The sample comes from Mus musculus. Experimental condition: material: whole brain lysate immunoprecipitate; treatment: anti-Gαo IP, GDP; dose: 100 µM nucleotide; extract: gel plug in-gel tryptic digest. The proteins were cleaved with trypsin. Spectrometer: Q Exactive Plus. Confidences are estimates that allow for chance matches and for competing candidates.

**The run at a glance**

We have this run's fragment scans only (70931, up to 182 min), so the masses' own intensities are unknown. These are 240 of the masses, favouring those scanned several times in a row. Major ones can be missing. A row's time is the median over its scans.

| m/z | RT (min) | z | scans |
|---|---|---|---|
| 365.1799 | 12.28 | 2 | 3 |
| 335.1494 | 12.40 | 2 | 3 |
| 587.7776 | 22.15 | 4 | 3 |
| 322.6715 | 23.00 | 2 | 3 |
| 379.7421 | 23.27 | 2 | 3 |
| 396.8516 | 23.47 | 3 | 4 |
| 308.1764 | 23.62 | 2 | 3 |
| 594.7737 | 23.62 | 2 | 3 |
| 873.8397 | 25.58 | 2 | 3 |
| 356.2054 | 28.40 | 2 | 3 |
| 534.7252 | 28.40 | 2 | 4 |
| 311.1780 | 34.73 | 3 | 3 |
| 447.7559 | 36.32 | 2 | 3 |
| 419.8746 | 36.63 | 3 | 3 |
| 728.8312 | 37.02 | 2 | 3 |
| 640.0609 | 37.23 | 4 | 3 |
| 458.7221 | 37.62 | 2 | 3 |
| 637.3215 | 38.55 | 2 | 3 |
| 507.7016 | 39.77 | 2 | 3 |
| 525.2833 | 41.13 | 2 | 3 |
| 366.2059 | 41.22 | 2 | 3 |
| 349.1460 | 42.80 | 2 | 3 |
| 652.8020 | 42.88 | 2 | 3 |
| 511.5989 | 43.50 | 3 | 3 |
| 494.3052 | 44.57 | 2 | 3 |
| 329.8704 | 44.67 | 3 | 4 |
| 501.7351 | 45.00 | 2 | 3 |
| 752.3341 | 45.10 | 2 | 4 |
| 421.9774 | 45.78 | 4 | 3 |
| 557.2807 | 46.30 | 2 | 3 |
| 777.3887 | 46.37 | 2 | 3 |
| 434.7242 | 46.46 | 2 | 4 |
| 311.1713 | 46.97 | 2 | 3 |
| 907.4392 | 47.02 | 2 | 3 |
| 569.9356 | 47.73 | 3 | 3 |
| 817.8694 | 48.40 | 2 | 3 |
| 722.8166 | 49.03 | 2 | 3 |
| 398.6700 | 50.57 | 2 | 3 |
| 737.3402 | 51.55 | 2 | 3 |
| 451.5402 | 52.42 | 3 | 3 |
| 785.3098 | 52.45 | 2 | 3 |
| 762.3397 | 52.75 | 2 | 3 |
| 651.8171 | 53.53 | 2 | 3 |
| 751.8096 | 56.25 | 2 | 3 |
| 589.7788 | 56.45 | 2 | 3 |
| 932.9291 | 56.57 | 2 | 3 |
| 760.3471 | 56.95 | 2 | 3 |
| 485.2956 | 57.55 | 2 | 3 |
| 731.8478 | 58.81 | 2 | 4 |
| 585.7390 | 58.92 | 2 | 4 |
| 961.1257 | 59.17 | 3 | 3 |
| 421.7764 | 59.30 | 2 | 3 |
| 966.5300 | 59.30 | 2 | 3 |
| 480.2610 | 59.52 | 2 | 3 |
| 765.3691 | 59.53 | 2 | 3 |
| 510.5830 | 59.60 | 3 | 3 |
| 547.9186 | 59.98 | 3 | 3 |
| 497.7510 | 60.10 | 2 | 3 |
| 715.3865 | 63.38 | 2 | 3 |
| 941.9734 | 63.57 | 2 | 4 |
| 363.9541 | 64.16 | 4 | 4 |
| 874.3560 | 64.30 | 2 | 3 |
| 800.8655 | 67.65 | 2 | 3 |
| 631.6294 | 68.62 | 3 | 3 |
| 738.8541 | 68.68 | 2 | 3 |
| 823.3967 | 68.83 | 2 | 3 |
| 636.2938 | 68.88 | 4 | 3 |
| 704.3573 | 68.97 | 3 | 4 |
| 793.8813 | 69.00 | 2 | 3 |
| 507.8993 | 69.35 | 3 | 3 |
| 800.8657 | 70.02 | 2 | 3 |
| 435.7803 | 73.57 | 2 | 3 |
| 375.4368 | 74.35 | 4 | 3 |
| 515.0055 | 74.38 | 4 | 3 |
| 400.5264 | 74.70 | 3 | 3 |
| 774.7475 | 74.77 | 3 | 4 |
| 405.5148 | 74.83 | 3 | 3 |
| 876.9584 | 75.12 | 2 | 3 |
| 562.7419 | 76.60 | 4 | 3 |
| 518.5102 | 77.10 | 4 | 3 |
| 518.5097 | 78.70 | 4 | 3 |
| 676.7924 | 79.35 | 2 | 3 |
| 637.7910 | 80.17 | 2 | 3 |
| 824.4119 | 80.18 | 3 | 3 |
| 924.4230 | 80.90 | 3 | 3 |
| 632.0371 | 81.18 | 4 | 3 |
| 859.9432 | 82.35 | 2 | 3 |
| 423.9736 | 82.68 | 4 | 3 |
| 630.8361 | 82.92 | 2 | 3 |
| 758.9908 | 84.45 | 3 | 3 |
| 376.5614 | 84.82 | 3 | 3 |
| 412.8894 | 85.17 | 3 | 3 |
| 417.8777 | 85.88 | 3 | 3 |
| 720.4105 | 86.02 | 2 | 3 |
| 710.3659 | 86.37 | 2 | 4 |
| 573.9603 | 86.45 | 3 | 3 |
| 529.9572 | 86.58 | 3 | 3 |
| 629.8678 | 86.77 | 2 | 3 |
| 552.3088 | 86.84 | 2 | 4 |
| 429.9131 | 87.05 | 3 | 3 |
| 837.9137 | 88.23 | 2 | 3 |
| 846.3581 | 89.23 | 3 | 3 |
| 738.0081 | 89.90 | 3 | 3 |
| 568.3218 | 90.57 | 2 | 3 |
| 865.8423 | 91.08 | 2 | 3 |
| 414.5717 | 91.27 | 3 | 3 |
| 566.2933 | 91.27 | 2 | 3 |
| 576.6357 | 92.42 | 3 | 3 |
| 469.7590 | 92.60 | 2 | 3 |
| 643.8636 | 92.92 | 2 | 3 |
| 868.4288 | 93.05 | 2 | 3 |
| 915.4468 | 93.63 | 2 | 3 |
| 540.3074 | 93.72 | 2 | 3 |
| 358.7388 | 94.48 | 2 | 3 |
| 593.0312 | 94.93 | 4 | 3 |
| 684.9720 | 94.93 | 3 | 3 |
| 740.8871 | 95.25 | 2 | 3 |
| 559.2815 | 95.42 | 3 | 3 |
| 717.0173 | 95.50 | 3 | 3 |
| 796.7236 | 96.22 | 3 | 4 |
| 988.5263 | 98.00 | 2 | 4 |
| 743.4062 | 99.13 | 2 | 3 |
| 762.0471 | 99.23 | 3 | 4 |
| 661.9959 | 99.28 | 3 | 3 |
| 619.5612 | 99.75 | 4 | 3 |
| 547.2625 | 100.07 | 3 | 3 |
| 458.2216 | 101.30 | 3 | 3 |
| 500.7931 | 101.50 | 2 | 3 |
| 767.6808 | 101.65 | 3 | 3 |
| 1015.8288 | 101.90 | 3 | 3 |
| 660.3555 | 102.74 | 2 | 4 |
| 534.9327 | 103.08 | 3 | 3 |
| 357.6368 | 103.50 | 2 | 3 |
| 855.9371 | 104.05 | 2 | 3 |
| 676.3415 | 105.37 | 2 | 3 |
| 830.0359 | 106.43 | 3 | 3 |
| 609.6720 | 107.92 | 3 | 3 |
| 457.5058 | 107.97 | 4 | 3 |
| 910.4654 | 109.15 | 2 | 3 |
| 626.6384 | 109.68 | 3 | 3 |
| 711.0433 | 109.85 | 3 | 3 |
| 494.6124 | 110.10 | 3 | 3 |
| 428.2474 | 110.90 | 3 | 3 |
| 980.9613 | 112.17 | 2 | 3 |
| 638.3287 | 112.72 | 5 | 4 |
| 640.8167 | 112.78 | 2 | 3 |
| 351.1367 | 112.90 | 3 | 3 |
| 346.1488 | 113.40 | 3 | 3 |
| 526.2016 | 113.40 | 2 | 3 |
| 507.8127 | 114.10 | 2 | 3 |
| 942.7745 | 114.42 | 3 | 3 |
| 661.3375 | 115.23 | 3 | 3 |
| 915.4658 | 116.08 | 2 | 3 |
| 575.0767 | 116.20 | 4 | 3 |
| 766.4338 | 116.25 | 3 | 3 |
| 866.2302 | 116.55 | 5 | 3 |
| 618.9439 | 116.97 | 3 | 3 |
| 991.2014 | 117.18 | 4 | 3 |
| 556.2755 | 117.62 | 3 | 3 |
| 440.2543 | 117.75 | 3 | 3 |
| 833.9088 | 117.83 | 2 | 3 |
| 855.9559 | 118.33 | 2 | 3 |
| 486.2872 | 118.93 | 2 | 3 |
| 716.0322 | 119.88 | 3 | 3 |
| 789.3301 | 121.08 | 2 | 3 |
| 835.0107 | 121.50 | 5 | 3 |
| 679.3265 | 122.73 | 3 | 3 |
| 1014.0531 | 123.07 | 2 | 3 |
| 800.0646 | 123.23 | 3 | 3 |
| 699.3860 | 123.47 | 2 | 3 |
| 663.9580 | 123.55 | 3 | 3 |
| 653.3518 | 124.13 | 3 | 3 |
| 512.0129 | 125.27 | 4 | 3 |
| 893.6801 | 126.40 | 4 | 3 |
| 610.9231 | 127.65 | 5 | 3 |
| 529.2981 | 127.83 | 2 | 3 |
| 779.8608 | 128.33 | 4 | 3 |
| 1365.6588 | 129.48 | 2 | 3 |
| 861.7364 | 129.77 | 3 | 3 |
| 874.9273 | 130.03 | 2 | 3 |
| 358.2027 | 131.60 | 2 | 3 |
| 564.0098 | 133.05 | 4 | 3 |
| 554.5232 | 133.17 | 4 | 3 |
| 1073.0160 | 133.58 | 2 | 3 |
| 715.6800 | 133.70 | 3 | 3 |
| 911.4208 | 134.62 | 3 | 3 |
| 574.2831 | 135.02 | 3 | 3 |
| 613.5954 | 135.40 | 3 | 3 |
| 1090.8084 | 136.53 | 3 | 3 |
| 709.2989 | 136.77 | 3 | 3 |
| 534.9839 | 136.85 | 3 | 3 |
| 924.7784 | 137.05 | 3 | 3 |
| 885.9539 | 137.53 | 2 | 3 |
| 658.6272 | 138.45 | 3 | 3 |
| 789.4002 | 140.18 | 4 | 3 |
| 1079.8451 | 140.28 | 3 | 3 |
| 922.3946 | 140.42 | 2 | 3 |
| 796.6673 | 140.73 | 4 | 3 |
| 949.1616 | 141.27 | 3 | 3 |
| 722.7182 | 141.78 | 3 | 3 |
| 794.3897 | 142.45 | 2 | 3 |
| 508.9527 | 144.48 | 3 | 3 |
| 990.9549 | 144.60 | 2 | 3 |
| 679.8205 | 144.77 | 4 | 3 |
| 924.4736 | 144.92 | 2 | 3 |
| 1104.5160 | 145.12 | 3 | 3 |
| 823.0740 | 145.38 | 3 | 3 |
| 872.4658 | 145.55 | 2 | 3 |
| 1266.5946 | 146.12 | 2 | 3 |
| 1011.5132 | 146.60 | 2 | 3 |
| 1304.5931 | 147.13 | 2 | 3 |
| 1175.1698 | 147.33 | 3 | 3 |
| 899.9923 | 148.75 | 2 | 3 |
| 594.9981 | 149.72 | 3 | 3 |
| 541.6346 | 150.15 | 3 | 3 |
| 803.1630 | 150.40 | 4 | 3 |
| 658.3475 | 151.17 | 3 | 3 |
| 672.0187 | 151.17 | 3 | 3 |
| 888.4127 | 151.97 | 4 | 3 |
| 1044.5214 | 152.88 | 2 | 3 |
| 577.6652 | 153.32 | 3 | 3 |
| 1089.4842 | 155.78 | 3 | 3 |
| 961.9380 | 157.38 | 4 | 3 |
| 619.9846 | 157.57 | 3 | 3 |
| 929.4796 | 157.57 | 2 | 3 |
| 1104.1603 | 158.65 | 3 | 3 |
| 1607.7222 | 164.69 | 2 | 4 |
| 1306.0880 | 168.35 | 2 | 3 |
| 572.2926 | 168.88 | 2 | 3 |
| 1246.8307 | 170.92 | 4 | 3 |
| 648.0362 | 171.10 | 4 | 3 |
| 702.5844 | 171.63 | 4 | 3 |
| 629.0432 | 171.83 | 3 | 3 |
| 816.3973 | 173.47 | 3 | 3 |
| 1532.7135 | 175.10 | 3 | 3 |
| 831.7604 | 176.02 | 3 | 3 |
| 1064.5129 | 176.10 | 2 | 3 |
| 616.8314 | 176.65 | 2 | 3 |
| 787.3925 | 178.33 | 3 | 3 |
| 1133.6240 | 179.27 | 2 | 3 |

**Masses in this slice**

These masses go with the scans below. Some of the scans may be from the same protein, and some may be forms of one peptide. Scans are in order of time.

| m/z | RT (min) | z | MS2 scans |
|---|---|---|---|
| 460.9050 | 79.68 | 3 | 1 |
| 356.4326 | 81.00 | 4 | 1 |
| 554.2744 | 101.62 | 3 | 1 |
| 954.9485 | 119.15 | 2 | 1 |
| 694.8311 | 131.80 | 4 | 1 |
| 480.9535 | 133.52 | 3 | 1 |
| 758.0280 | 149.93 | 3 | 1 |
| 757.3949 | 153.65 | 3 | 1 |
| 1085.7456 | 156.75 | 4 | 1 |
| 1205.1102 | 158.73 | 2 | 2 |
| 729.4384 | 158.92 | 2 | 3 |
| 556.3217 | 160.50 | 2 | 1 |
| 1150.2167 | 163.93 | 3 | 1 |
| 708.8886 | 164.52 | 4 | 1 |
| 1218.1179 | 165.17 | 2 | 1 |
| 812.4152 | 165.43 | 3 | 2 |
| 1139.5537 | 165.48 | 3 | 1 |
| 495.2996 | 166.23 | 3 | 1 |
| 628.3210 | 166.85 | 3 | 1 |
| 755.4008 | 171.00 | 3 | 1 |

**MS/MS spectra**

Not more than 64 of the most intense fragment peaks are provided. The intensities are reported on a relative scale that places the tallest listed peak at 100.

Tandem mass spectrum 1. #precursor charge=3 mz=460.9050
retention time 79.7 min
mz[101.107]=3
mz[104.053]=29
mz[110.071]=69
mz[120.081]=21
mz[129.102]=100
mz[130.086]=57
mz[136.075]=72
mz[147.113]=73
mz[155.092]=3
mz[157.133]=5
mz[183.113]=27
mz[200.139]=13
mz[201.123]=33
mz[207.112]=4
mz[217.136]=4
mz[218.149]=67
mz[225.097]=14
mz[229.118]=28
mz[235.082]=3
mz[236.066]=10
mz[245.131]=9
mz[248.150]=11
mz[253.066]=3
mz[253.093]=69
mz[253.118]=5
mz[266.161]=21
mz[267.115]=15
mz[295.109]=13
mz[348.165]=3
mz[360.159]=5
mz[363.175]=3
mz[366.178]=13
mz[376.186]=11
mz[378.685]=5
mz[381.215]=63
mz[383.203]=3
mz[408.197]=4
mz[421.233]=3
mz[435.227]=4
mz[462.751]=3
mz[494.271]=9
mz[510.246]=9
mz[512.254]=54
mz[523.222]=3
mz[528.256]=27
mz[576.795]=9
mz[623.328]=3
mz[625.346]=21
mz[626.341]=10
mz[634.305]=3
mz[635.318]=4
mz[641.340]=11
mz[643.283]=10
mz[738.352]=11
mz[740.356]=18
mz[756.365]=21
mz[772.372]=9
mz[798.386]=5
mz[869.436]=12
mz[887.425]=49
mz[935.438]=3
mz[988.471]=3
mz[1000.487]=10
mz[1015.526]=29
What it could be:
1. LDHKFDLMYAK	0.99
Assignments:
* 101.107 = imm. K
* 104.053 = imm. M
* 110.071 = imm. H
* 120.081 = imm. F
* 129.102 = y1-H2O
* 130.086 = y1-NH3
* 136.075 = imm. Y
* 147.113 = y1
* 200.139 = y2-H2O
* 201.123 = a2
* 217.136 = int(LM-CO)
* 218.149 = y2
* 225.097 = int(DH-CO)
* 229.118 = b2
* 245.131 = int(LM)
* 253.093 = int(DH)
* 266.161 = int(HK)
* 267.115 = int(MY-CO)
* 295.109 = int(MY)
* 348.165 = b3-H2O
* 360.159 = int(DLM)
* 366.178 = b3
* 376.186 = int(FDL)
* 378.685 = b6 2+
* 381.215 = y3
* 408.197 = int(LMY)
* 435.227 = b7 2+
* 494.271 = b4
* 512.254 = y4
* 523.222 = int(DLMY)
* 528.256 = int(DHKF)
* 576.795 = y9 2+
* 623.328 = b5-H2O
* 625.346 = y5
* 634.305 = y10 2+
* 641.340 = b5
* 738.352 = b6-H2O
* 740.356 = y6
* 756.365 = b6
* 869.436 = b7
* 887.425 = y7
* 1000.487 = b8
* 1015.526 = y8

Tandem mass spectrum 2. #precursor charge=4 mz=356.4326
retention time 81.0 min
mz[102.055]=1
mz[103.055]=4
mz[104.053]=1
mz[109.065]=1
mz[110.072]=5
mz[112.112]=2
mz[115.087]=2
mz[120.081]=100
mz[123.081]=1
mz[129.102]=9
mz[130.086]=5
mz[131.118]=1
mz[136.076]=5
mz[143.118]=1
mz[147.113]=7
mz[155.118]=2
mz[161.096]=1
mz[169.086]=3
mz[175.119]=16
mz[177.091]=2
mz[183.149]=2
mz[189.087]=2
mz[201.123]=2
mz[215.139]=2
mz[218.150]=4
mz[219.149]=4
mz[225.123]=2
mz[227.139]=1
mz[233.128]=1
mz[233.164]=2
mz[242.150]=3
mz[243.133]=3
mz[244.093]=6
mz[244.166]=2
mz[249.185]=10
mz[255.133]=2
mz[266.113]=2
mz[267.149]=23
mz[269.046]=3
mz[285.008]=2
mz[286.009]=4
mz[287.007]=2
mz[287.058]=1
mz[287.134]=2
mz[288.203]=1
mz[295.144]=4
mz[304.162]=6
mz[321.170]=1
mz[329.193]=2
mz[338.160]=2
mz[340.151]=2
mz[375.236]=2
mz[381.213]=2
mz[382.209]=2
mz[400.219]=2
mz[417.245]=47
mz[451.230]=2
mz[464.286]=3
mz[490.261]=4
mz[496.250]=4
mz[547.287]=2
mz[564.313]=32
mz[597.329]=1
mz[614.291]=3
What it could be:
1. (+26)-LDHKFDLM(ox)YAK	0.45
Assignments:
* 104.053 = imm. M
* 110.072 = imm. H
* 112.112 = a1
* 120.081 = imm. F
* 129.102 = y1-H2O
* 130.086 = y1-NH3
* 136.076 = imm. Y
* 147.113 = y1
* 201.123 = y2-NH3
* 218.150 = y2
* 227.139 = a2
* 255.133 = b2
* 321.170 = y5 2+
* 381.213 = y3

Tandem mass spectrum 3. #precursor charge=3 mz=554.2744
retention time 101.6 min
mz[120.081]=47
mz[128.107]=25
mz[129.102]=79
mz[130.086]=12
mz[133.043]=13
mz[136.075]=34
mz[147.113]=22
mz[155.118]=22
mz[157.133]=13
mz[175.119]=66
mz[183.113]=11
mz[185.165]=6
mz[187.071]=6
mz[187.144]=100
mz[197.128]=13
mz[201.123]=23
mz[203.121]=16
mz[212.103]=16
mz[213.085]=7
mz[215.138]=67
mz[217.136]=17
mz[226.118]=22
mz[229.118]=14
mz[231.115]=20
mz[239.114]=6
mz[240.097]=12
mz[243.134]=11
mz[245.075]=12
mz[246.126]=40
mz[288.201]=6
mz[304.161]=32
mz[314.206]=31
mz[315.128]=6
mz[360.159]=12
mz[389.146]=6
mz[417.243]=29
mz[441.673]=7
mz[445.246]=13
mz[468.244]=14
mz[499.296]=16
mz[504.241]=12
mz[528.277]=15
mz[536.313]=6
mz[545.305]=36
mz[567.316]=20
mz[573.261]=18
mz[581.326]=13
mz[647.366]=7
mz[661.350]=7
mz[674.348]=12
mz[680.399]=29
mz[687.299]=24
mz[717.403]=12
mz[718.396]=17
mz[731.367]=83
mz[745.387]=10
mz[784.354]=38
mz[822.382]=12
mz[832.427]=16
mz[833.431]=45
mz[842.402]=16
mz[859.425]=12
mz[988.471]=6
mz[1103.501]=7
What it could be:
1. TLVMLDEQGEQLER	0.90
Assignments:
* 175.119 = y1
* 187.144 = a2
* 197.128 = b2-H2O
* 215.138 = b2
* 304.161 = y2
* 314.206 = b3
* 315.128 = int(EQG)
* 360.159 = int(MLD)
* 417.243 = y3
* 445.246 = b4
* 528.277 = y4-NH3
* 545.305 = y4
* 674.348 = y5
* 731.367 = y6
* 842.402 = y7-NH3
* 859.425 = y7
* 988.471 = y8
* 1103.501 = y9

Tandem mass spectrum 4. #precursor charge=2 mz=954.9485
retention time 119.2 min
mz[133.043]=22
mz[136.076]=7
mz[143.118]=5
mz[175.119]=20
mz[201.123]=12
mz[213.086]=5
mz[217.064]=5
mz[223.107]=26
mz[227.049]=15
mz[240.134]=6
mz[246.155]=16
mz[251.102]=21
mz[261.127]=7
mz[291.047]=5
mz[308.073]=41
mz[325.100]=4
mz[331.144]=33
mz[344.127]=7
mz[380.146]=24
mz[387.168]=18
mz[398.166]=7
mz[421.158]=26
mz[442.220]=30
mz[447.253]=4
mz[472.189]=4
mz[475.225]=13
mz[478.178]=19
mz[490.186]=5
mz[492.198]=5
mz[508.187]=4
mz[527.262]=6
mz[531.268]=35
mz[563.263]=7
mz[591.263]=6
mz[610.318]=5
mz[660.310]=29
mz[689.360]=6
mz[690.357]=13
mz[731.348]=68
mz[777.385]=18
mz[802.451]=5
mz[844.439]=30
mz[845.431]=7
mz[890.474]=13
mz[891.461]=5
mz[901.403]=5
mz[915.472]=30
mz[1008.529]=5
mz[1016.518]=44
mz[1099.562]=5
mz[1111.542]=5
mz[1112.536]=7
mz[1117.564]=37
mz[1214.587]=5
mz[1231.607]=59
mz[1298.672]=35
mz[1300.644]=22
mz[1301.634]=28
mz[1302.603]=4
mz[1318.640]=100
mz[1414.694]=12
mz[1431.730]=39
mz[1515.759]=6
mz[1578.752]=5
What it could be: unidentified

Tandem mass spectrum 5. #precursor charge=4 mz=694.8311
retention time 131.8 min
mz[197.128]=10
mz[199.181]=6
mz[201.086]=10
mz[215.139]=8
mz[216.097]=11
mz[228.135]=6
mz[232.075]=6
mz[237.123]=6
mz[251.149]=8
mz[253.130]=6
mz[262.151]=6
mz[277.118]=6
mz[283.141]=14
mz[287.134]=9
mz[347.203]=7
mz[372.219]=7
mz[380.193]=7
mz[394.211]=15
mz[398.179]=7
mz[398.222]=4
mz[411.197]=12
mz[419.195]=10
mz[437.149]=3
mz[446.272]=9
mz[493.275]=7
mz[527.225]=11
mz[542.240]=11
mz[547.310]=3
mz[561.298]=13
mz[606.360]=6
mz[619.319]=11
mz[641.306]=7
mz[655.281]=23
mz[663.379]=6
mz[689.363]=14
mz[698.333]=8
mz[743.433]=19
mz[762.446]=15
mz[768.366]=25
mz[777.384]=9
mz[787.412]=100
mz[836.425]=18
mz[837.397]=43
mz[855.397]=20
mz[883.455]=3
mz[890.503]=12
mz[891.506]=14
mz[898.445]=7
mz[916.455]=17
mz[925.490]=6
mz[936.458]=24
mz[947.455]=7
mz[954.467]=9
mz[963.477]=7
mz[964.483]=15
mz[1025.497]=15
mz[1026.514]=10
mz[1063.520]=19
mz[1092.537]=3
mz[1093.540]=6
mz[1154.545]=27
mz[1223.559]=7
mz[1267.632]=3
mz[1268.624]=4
What it could be:
1. (+26)-AYHEQLSVAEITNAC(cam)FEPANQMVK	0.85
Assignments:
* 197.128 = int(IT-H2O)
* 201.086 = int(AE)
* 215.139 = int(IT)
* 216.097 = int(TN)
* 232.075 = int(AC(cam))
* 277.118 = int(FE)
* 283.141 = int(PAN)
* 287.134 = int(TNA)
* 394.211 = y7 2+
* 398.179 = b3
* 411.197 = int(PANQ)
* 419.195 = b7-H2O 2+
* 437.149 = int(C(cam)FE)
* 527.225 = b4
* 542.240 = int(PANQM)
* 619.319 = y5
* 641.306 = int(PANQMV)
* 655.281 = b5
* 768.366 = b6
* 777.384 = b14 2+
* 787.412 = y7
* 837.397 = b7-H2O
* 855.397 = b7
* 898.445 = y8-H2O
* 916.455 = y8
* 936.458 = b8-H2O
* 954.467 = b8
* 1025.497 = b9
* 1063.520 = y9
* 1154.545 = b10
* 1223.559 = y10
* 1267.632 = b11
* 1268.624 = b11 isotope

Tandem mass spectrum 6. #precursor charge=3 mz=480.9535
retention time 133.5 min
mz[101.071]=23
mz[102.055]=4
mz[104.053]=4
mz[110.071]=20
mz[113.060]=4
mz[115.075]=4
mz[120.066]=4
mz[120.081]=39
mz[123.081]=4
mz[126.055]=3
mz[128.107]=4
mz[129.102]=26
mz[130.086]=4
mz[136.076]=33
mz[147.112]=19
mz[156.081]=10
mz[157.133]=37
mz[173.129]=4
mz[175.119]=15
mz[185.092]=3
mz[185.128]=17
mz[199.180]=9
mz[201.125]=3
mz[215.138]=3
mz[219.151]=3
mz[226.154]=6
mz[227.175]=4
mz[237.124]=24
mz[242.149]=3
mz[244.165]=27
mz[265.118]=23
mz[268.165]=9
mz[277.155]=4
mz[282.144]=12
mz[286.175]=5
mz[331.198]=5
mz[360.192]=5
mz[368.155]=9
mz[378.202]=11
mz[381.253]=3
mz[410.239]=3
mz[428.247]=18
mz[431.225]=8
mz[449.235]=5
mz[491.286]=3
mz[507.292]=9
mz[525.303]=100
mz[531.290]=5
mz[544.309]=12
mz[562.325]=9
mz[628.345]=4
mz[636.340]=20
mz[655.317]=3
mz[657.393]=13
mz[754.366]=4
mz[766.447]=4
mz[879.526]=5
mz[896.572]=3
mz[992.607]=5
What it could be:
1. ALTYLLLQPPSPK	0.99
Assignments:
* 101.071 = imm. Q
* 129.102 = y1-H2O
* 130.086 = y1-NH3
* 136.076 = imm. Y
* 147.112 = y1
* 157.133 = a2
* 185.092 = int(PS)
* 185.128 = b2
* 199.180 = int(LL-CO)
* 215.138 = int(LT)
* 226.154 = y2-H2O
* 227.175 = int(LL)
* 237.124 = int(TY-CO)
* 242.149 = int(LQ)
* 244.165 = y2
* 265.118 = int(TY)
* 268.165 = b3-H2O
* 277.155 = int(YL)
* 282.144 = int(PPS)
* 286.175 = b3
* 331.198 = y3
* 360.192 = int(LTY-H2O)
* 378.202 = int(LTY)
* 410.239 = y4-H2O
* 428.247 = y4
* 431.225 = b4-H2O
* 449.235 = b4
* 491.286 = int(LTYL)
* 507.292 = y5-H2O
* 525.303 = y5
* 544.309 = b5-H2O
* 562.325 = b5
* 636.340 = y6-NH3
* 657.393 = b6-H2O
* 766.447 = y7
* 879.526 = y8
* 992.607 = y9

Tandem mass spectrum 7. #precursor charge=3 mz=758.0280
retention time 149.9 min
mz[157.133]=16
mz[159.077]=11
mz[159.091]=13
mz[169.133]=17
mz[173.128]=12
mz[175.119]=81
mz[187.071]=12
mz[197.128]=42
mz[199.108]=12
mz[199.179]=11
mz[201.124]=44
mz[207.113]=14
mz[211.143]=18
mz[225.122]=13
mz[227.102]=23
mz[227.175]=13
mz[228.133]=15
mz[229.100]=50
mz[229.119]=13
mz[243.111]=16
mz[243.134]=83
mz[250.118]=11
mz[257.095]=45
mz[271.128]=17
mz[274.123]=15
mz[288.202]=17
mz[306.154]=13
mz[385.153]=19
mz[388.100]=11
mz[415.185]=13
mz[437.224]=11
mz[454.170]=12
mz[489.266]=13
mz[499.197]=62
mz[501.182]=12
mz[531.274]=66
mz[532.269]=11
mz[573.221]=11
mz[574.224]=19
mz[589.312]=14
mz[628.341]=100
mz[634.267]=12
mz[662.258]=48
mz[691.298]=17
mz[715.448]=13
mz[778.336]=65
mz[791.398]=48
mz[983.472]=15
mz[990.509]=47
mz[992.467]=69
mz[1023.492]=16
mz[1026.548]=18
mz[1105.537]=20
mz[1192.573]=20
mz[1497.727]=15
What it could be:
1. C(pyrocam)LQNYIPAHSLTLSC(cam)PVC(cam)R	0.75
Assignments:
* 169.133 = int(PV-CO)
* 173.128 = int(SL-CO)
* 175.119 = y1
* 197.128 = int(PV)
* 201.124 = int(SL)
* 211.143 = int(IP)
* 229.100 = a2
* 257.095 = b2
* 306.154 = int(PAH)
* 385.153 = b3
* 499.197 = b4
* 531.274 = y4
* 634.267 = a5
* 662.258 = b5
* 691.298 = y5
* 778.336 = y6
* 791.398 = b14 2+
* 992.467 = y8
* 1105.537 = y9
* 1192.573 = y10
* 1497.727 = y13

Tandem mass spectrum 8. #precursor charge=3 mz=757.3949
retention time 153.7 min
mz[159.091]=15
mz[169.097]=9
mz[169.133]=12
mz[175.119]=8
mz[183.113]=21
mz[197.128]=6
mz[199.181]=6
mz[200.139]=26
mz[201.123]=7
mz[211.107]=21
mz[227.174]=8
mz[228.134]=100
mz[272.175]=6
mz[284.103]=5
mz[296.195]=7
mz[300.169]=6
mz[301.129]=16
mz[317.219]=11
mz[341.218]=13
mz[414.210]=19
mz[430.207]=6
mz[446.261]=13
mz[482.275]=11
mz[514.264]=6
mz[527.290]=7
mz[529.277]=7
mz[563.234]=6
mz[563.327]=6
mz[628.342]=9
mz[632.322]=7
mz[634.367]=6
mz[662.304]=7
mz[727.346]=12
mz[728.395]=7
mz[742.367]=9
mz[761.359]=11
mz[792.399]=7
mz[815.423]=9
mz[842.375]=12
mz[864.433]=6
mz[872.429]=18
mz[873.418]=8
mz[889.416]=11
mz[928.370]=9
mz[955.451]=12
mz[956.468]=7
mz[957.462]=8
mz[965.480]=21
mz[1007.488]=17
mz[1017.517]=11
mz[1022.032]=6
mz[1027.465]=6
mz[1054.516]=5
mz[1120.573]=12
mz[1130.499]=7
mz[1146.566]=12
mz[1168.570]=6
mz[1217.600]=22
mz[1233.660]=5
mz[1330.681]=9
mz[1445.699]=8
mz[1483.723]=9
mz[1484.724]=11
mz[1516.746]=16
What it could be:
1. LNIWNIADIAEKQEADEGLK	0.99
Assignments:
* 159.091 = imm. W
* 200.139 = a2
* 211.107 = b2-NH3
* 228.134 = b2
* 272.175 = int(IW-CO)
* 300.169 = int(IW)
* 301.129 = int(WN)
* 317.219 = y3
* 341.218 = b3
* 414.210 = int(NIW)
* 446.261 = y4
* 527.290 = b4
* 632.322 = y6
* 761.359 = y7
* 815.423 = y15 2+
* 872.429 = y16 2+
* 889.416 = y8
* 956.468 = y17-H2O 2+
* 965.480 = y17 2+
* 1017.517 = y9
* 1022.032 = y18 2+
* 1146.566 = y10
* 1217.600 = y11
* 1330.681 = y12
* 1445.699 = y13
* 1516.746 = y14

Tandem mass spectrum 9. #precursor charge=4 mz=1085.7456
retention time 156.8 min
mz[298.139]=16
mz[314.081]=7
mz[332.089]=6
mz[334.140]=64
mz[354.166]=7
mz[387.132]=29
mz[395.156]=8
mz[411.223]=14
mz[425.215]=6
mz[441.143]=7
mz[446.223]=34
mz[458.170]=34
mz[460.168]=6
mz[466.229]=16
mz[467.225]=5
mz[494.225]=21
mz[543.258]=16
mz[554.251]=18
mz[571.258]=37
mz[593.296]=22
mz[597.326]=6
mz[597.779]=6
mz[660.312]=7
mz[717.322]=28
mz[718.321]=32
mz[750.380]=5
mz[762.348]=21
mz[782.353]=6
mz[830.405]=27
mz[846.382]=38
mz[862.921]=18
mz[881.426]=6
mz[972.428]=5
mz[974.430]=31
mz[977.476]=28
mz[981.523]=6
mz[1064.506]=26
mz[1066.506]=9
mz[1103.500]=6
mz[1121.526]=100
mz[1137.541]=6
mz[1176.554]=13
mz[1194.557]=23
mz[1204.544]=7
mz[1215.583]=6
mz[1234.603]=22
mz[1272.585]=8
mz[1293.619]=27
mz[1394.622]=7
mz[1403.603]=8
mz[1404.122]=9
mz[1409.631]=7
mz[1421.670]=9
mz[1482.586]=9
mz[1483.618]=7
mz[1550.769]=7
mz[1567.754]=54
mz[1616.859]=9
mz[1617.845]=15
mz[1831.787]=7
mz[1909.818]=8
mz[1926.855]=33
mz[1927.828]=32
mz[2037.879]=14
What it could be: none found

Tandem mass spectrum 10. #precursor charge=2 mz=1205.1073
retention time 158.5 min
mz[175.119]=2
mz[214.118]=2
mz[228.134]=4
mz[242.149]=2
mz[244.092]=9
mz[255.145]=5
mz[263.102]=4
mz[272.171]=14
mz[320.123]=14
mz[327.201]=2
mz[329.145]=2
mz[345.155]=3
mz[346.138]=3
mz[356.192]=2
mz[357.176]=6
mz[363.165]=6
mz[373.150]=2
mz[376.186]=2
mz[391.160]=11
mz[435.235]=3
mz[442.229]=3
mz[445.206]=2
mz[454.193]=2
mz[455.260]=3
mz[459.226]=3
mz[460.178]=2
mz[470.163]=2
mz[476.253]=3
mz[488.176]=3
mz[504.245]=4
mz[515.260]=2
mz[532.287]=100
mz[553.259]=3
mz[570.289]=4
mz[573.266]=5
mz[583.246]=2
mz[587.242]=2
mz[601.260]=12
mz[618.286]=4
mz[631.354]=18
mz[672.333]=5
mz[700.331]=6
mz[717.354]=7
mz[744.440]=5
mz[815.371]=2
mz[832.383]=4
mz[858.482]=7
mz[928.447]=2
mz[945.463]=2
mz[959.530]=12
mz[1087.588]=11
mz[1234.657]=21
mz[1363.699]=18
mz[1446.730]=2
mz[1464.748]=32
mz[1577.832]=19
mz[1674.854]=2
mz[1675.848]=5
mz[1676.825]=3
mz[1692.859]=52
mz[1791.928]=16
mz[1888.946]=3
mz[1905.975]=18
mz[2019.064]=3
What it could be:
1. FDGALNVDLTEFQTNLVPYPR	0.99
Assignments:
* 175.119 = y1
* 214.118 = int(NV)
* 228.134 = int(LN)
* 242.149 = int(GAL)
* 244.092 = int(DGA)
* 255.145 = y2-NH3
* 263.102 = b2
* 272.171 = y2
* 320.123 = b3
* 327.201 = int(LNV)
* 329.145 = int(NVD)
* 356.192 = int(GALN)
* 357.176 = int(DGAL)
* 363.165 = a4
* 373.150 = b4-H2O
* 391.160 = b4
* 435.235 = y3
* 442.229 = int(LNVD)
* 476.253 = a5
* 504.245 = b5
* 515.260 = y4-NH3
* 532.287 = y4
* 601.260 = b6-NH3
* 618.286 = b6
* 631.354 = y5
* 700.331 = b7-NH3
* 717.354 = b7
* 744.440 = y6
* 832.383 = b8
* 858.482 = y7
* 928.447 = b9-NH3
* 945.463 = b9
* 959.530 = y8
* 1087.588 = y9
* 1234.657 = y10
* 1363.699 = y11
* 1446.730 = y12-H2O
* 1464.748 = y12
* 1577.832 = y13
* 1674.854 = y14-H2O
* 1675.848 = y14-H2O isotope
* 1692.859 = y14
* 1791.928 = y15
* 1888.946 = y16-NH3
* 1905.975 = y16
* 2019.064 = y17

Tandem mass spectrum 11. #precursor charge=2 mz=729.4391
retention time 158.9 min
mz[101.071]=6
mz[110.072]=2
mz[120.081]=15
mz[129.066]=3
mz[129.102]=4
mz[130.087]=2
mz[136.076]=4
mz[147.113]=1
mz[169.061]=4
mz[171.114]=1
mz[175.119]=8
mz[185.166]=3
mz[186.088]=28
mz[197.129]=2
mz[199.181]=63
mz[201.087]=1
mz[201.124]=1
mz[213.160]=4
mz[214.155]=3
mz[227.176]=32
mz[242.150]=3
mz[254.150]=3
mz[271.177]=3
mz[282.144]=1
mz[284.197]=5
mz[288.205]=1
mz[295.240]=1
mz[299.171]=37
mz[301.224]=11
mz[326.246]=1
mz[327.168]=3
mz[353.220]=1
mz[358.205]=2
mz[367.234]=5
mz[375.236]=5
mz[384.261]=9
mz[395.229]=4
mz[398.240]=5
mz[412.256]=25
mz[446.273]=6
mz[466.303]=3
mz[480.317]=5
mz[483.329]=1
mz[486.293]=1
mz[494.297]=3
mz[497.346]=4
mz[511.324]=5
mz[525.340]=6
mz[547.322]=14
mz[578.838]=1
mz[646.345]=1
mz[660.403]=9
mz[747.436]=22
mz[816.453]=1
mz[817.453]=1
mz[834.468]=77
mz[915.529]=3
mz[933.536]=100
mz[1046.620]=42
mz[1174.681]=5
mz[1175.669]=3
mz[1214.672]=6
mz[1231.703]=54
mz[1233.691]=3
What it could be:
1. LIGQIVSSITASLR	0.99
Assignments:
* 101.071 = imm. Q
* 171.114 = int(IG)
* 175.119 = y1
* 185.166 = int(IV-CO)
* 186.088 = int(GQ)
* 199.181 = a2
* 201.124 = int(SI)
* 213.160 = int(IV)
* 214.155 = int(QI-CO)
* 227.176 = b2
* 242.150 = int(QI)
* 271.177 = y2-NH3
* 284.197 = b3
* 288.205 = y2
* 299.171 = int(IGQ)
* 358.205 = y3-NH3
* 375.236 = y3
* 384.261 = a4
* 395.229 = b4-NH3
* 398.240 = int(GQIV)
* 412.256 = b4
* 446.273 = y4
* 497.346 = a5
* 525.340 = b5
* 547.322 = y5
* 578.838 = y11-H2O 2+
* 660.403 = y6
* 747.436 = y7
* 816.453 = y8-H2O
* 817.453 = y8-H2O isotope
* 834.468 = y8
* 915.529 = y9-H2O
* 933.536 = y9
* 1046.620 = y10
* 1174.681 = y11
* 1214.672 = y12-NH3
* 1231.703 = y12

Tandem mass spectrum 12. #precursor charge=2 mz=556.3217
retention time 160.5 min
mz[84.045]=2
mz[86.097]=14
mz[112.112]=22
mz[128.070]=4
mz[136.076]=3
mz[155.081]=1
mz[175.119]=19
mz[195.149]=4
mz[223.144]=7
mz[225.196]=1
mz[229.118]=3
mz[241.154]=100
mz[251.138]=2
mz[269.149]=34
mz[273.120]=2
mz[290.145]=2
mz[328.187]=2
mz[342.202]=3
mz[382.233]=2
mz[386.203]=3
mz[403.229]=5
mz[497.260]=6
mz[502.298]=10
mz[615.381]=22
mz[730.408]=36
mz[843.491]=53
What it could be:
1. (+26)-EIIDLVLDR	0.85
Assignments:
* 84.045 = imm. E-H2O
* 86.097 = imm. L/I
* 128.070 = a1
* 175.119 = y1
* 229.118 = int(ID)
* 241.154 = a2
* 251.138 = b2-H2O
* 269.149 = b2
* 273.120 = y2-NH3
* 290.145 = y2
* 328.187 = int(DLV)
* 342.202 = int(IID)
* 382.233 = b3
* 386.203 = y3-NH3
* 403.229 = y3
* 497.260 = b4
* 502.298 = y4
* 615.381 = y5
* 730.408 = y6
* 843.491 = y7

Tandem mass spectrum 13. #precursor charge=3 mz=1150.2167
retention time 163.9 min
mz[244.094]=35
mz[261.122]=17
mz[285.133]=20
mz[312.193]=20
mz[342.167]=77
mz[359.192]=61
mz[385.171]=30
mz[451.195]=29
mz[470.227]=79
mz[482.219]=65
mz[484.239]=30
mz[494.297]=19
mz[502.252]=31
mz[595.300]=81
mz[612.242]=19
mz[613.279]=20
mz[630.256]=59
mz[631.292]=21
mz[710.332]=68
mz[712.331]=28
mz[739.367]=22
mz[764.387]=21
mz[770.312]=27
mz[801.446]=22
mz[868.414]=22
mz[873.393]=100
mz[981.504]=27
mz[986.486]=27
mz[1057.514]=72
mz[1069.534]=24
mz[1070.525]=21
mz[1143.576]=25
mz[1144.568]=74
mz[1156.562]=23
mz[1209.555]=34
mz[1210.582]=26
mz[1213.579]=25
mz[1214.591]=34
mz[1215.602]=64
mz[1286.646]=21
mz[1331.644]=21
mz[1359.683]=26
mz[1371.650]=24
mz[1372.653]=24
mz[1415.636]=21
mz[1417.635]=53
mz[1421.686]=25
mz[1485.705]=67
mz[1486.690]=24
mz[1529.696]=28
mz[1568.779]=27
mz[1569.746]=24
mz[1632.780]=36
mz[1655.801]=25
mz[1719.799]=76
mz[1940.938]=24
What it could be:
1. (ac)-LADQC(cam)TGLQGFLVFHSFGGGTGSGFTSLLM(ox)ER	0.40
Assignments:
* 342.167 = b3
* 451.195 = y3
* 470.227 = b4
* 612.242 = b5-H2O
* 630.256 = b5
* 764.387 = y6
* 770.312 = b7-H2O
* 801.446 = y7-CH4SO
* 1069.534 = y9
* 1156.562 = y10
* 1210.582 = y23 2+
* 1213.579 = y11
* 1214.591 = y11 isotope
* 1359.683 = y26 2+
* 1371.650 = y13
* 1372.653 = y13 isotope
* 1485.705 = y15
* 1568.779 = y16-CH4SO
* 1632.780 = y16
* 1655.801 = y17-CH4SO
* 1719.799 = y17

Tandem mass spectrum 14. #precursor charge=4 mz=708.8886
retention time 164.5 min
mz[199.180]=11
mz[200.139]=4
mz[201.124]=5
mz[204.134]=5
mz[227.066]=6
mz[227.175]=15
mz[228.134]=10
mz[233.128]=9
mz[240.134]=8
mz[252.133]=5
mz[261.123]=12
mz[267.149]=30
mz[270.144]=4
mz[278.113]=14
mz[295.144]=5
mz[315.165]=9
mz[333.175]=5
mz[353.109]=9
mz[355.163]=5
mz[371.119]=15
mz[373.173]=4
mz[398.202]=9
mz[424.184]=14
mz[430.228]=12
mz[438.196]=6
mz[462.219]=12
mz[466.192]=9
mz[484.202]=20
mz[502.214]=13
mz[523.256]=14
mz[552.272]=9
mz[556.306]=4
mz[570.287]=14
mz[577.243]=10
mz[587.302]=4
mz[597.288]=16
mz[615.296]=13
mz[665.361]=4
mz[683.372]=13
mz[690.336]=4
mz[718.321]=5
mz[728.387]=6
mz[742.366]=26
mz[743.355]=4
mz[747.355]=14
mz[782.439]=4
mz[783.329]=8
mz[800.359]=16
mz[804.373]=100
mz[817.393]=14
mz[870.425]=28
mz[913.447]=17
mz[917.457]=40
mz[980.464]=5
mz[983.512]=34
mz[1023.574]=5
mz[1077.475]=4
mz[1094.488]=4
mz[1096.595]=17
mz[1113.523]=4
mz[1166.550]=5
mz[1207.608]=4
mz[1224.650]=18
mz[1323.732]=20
What it could be:
1. EDGSIIIVPATQTAIVQLLQGEHMLR	0.90
Assignments:
* 227.066 = b2-H2O
* 270.144 = y4-NH3 2+
* 371.119 = b4-H2O
* 373.173 = int(DGSI)
* 398.202 = int(PATQ)
* 484.202 = b5-H2O
* 502.214 = b5
* 556.306 = y4
* 570.287 = int(PATQTA)
* 587.302 = a6
* 597.288 = b6-H2O
* 615.296 = b6
* 728.387 = b7
* 742.366 = y6
* 870.425 = y7
* 983.512 = y8
* 1096.595 = b11
* 1207.608 = b12-NH3
* 1224.650 = b12
* 1323.732 = y11

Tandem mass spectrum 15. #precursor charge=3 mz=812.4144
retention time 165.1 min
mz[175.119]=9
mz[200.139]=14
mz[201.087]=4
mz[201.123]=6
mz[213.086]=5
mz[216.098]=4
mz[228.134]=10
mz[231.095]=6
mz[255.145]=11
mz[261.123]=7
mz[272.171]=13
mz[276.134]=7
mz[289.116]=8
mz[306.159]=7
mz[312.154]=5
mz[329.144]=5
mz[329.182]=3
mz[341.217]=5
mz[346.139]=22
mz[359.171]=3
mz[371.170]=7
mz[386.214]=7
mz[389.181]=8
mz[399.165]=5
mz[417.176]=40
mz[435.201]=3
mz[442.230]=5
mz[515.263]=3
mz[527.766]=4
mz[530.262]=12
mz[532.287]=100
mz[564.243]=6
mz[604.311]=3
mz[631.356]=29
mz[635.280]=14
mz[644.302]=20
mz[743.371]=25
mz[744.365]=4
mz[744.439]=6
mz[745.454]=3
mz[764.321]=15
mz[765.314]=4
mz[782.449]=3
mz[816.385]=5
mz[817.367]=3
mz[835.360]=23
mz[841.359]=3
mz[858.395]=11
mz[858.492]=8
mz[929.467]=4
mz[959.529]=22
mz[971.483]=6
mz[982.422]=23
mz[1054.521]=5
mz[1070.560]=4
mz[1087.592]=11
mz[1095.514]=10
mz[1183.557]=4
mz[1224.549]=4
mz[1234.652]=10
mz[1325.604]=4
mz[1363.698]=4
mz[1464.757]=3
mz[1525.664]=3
Relative to scan 10, this peptide measures about 26.02 Da heavier. The peaks in common include that scan's y4, y5, y6, y8, y9, y10, y11 and y12. Shifted by that mass: scan 10's b2 to 289.116, b3 to 346.139, b4 to 417.176, b5 to 530.262, b6 to 644.302.
What it could be:
1. (+26)-FDGALNVDLTEFQTNLVPYPR	0.90
Assignments:
* 175.119 = y1
* 200.139 = int(LN-CO)
* 213.086 = int(TE-H2O)
* 216.098 = int(TN)
* 228.134 = int(LN)
* 231.095 = int(TE)
* 255.145 = y2-NH3
* 261.123 = a2
* 272.171 = y2
* 276.134 = int(FQ)
* 289.116 = b2
* 329.144 = int(NVD)
* 329.182 = int(TNL)
* 346.139 = b3
* 389.181 = a4
* 399.165 = b4-H2O
* 417.176 = b4
* 442.230 = int(LNVD)
* 515.263 = y4-NH3
* 530.262 = b5
* 532.287 = y4
* 631.356 = y5
* 644.302 = b6
* 743.371 = b7
* 744.439 = y6
* 858.395 = b8
* 959.529 = y8
* 971.483 = b9
* 1054.521 = b10-H2O
* 1070.560 = y9-NH3
* 1087.592 = y9
* 1183.557 = b11-H2O
* 1234.652 = y10
* 1363.698 = y11
* 1464.757 = y12

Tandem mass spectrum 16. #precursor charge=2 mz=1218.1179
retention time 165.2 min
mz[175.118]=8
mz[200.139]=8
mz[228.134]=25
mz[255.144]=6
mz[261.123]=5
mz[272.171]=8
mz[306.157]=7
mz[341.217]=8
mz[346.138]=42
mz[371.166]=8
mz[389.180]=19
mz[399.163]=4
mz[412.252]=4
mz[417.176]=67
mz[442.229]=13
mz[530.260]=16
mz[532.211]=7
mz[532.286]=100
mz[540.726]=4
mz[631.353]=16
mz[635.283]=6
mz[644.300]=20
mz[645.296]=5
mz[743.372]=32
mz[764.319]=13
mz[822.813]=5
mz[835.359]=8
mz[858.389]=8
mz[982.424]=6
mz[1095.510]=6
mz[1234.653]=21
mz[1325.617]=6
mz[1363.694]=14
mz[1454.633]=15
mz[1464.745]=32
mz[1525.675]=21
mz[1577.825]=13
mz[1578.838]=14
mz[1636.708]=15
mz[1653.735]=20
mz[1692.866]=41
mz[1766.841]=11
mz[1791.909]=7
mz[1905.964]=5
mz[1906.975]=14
The same neutral mass as scan 15, in a different charge state and at about the same time. Recurring here: that scan's b8, y1, y2, y4, y5, y10, y11 and y12.
What it could be:
1. (+26)-FDGALNVDLTEFQTNLVPYPR	0.90
Assignments:
* 175.118 = y1
* 200.139 = int(LN-CO)
* 228.134 = int(LN)
* 255.144 = y2-NH3
* 261.123 = a2
* 272.171 = y2
* 346.138 = b3
* 389.180 = a4
* 399.163 = b4-H2O
* 417.176 = b4
* 442.229 = int(LNVD)
* 530.260 = b5
* 532.286 = y4
* 631.353 = y5
* 644.300 = b6
* 743.372 = b7
* 858.389 = b8
* 1234.653 = y10
* 1363.694 = y11
* 1464.745 = y12
* 1577.825 = y13
* 1578.838 = y13 isotope
* 1692.866 = y14
* 1791.909 = y15
* 1905.964 = y16

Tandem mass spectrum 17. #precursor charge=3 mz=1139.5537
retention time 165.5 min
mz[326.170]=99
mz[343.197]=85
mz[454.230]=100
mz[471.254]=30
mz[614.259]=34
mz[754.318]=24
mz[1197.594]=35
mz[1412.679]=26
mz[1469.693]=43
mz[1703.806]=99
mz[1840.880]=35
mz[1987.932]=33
What it could be:
1. (+26)-LADQC(cam)TGLQGFLVFHSFGGGTGSGFTSLLMER	0.40
Assignments:
* 326.170 = b3
* 454.230 = b4
* 614.259 = b5
* 754.318 = b7-H2O
* 1197.594 = y11
* 1412.679 = y14
* 1469.693 = y15
* 1703.806 = y17
* 1840.880 = y18
* 1987.932 = y19

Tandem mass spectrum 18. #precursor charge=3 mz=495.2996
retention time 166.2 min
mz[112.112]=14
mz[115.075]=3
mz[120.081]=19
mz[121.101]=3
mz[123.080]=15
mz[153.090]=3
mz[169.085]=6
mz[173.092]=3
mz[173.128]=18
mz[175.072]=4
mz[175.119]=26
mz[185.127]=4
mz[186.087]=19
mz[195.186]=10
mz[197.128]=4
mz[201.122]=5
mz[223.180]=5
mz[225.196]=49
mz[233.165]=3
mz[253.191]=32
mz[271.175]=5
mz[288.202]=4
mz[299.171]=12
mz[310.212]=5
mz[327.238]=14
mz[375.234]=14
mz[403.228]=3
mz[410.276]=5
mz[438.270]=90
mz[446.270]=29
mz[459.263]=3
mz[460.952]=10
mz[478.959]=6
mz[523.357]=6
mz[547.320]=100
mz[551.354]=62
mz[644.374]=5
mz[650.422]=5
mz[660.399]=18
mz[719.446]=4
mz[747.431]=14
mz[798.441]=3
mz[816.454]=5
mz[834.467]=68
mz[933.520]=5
Against scan 11, the neutral mass is about 26.01 Da heavier. Shared peaks include scan 11's y1, y2, y3, y4, y5, y6, y7 and y8. Shifted by that mass: scan 11's b2 to 253.191, b3 to 310.212, b4 to 438.270, b5 to 551.354.
What it could be:
1. (+26)-LIGQIVSSITASLR	0.90
Assignments:
* 112.112 = a1
* 173.092 = int(TA)
* 173.128 = int(SI-CO)
* 175.072 = int(SS)
* 175.119 = y1
* 186.087 = int(GQ)
* 201.122 = int(SI)
* 225.196 = a2
* 253.191 = b2
* 271.175 = y2-NH3
* 288.202 = y2
* 299.171 = int(IGQ)
* 310.212 = b3
* 375.234 = y3
* 410.276 = a4
* 438.270 = b4
* 446.270 = y4
* 523.357 = a5
* 547.320 = y5
* 551.354 = b5
* 650.422 = b6
* 660.399 = y6
* 719.446 = b7-H2O
* 747.431 = y7
* 816.454 = y8-H2O
* 834.467 = y8

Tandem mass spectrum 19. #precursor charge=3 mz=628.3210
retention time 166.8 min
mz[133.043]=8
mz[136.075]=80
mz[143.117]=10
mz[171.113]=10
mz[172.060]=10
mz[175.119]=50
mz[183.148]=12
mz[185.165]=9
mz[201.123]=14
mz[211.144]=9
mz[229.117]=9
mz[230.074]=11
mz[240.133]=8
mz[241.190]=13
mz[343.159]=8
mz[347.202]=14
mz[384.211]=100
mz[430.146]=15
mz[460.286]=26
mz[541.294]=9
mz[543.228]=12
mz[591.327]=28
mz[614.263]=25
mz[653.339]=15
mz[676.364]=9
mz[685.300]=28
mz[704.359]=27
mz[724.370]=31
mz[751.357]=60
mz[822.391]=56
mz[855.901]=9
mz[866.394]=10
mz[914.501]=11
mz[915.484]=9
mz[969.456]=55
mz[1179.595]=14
What it could be:
1. LGAADLYPLFAC(cam)MLTAR	0.99
Assignments:
* 133.043 = imm. C(cam)
* 136.075 = imm. Y
* 143.117 = a2
* 171.113 = b2
* 175.119 = y1
* 183.148 = int(PL-CO)
* 201.123 = int(DL-CO)
* 211.144 = int(PL)
* 229.117 = int(DL)
* 347.202 = y3
* 460.286 = y4
* 541.294 = b6
* 591.327 = y5
* 676.364 = a7
* 704.359 = b7
* 751.357 = y6
* 822.391 = y7
* 914.501 = b9
* 969.456 = y8
* 1179.595 = y10

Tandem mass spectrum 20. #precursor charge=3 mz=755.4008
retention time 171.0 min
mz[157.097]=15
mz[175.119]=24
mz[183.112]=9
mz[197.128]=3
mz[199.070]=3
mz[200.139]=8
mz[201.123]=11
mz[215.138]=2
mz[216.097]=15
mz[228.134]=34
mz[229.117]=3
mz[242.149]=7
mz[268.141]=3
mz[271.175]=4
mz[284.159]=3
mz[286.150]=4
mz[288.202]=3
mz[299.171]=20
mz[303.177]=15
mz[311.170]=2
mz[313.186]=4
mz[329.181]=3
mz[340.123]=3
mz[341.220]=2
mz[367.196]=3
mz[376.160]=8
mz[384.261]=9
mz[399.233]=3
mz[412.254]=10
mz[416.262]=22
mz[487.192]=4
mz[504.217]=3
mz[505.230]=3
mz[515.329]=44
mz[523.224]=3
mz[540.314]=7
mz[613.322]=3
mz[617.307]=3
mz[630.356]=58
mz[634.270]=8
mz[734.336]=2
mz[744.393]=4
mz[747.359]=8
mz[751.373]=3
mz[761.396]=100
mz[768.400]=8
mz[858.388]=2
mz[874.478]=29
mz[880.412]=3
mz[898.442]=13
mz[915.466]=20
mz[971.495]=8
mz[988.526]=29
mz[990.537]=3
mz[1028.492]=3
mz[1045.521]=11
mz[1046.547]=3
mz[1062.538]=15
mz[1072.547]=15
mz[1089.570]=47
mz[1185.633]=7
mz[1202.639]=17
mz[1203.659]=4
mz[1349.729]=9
What it could be:
1. GVAALQNNFFITNLMDVLQR	0.99
Assignments:
* 157.097 = b2
* 175.119 = y1
* 197.128 = int(IT-H2O)
* 200.139 = a3
* 215.138 = int(IT)
* 216.097 = int(TN)
* 228.134 = b3
* 242.149 = int(LQ)
* 271.175 = a4
* 286.150 = y2-NH3
* 299.171 = b4
* 303.177 = y2
* 311.170 = int(ITN-H2O)
* 313.186 = int(ALQ)
* 329.181 = int(ITN)
* 341.220 = int(VLQ)
* 376.160 = int(NNF)
* 384.261 = a5
* 399.233 = y3-NH3
* 412.254 = b5
* 416.262 = y3
* 504.217 = int(QNNF)
* 515.329 = y4
* 540.314 = b6
* 630.356 = y5
* 751.373 = b8-NH3
* 761.396 = y6
* 768.400 = b8
* 874.478 = y7
* 898.442 = b9-NH3
* 915.466 = b9
* 971.495 = y8-NH3
* 988.526 = y8
* 1062.538 = b10
* 1072.547 = y9-NH3
* 1089.570 = y9
* 1185.633 = y10-NH3
* 1349.729 = y11

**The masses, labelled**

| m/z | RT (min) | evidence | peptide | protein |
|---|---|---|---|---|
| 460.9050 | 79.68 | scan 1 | LDHKFDLMYAK | Tuba1a (or a close relative) |
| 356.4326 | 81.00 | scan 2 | (+26)-LDHKFDLM(ox)YAK (only a guess) | Tuba1a (or a close relative), if the peptide is right |
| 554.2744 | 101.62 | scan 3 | TLVMLDEQGEQLER | Snap25 |
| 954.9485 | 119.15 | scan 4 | not assigned | - |
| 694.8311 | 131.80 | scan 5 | (+26)-AYHEQLSVAEITNAC(cam)FEPANQMVK | Tuba1a (or a close relative) |
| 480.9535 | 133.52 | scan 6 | ALTYLLLQPPSPK | Wdr7 |
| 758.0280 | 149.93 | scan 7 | C(pyrocam)LQNYIPAHSLTLSC(cam)PVC(cam)R (uncertain) | Trim2, if the peptide is right |
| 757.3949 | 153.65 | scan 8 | LNIWNIADIAEKQEADEGLK | Wdr7 |
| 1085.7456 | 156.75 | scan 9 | not assigned | - |
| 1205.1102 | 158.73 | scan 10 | FDGALNVDLTEFQTNLVPYPR | Tuba1a (or a close relative) |
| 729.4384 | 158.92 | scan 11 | LIGQIVSSITASLR | Tuba1a (or a close relative) |
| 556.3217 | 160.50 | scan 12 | (+26)-EIIDLVLDR | Tuba1a (or a close relative) |
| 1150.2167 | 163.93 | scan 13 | (ac)-LADQC(cam)TGLQGFLVFHSFGGGTGSGFTSLLM(ox)ER (only a guess) | Tuba1a (or a close relative), if the peptide is right |
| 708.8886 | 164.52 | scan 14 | EDGSIIIVPATQTAIVQLLQGEHMLR | Wdr7 |
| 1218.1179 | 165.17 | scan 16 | (+26)-FDGALNVDLTEFQTNLVPYPR | Tuba1a (or a close relative) |
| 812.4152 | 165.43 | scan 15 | (+26)-FDGALNVDLTEFQTNLVPYPR | Tuba1a (or a close relative) |
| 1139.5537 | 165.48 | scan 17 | (+26)-LADQC(cam)TGLQGFLVFHSFGGGTGSGFTSLLMER (only a guess) | Tuba1a (or a close relative), if the peptide is right |
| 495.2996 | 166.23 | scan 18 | (+26)-LIGQIVSSITASLR | Tuba1a (or a close relative) |
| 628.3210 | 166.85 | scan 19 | LGAADLYPLFAC(cam)MLTAR | Adck1 |
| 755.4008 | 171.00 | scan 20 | GVAALQNNFFITNLMDVLQR | Trim2 |

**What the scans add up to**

- Scans 1, 5, 10, 11, 12, 15, 16 and 18: 5 peptides of Tubulin alpha-1A chain (Tuba1a, P68369). These scans cover residues 113-121, 230-264, 281-304 and 391-401 of its 451 residues. Each could also come from a close relative. Scans 2, 13 and 17 may belong here too.
- Scans 6, 8 and 14: 3 peptides of WD repeat-containing protein 7 (Wdr7, Q920I9). These scans cover residues 353-372, 426-451 and 1177-1189 of its 1489 residues.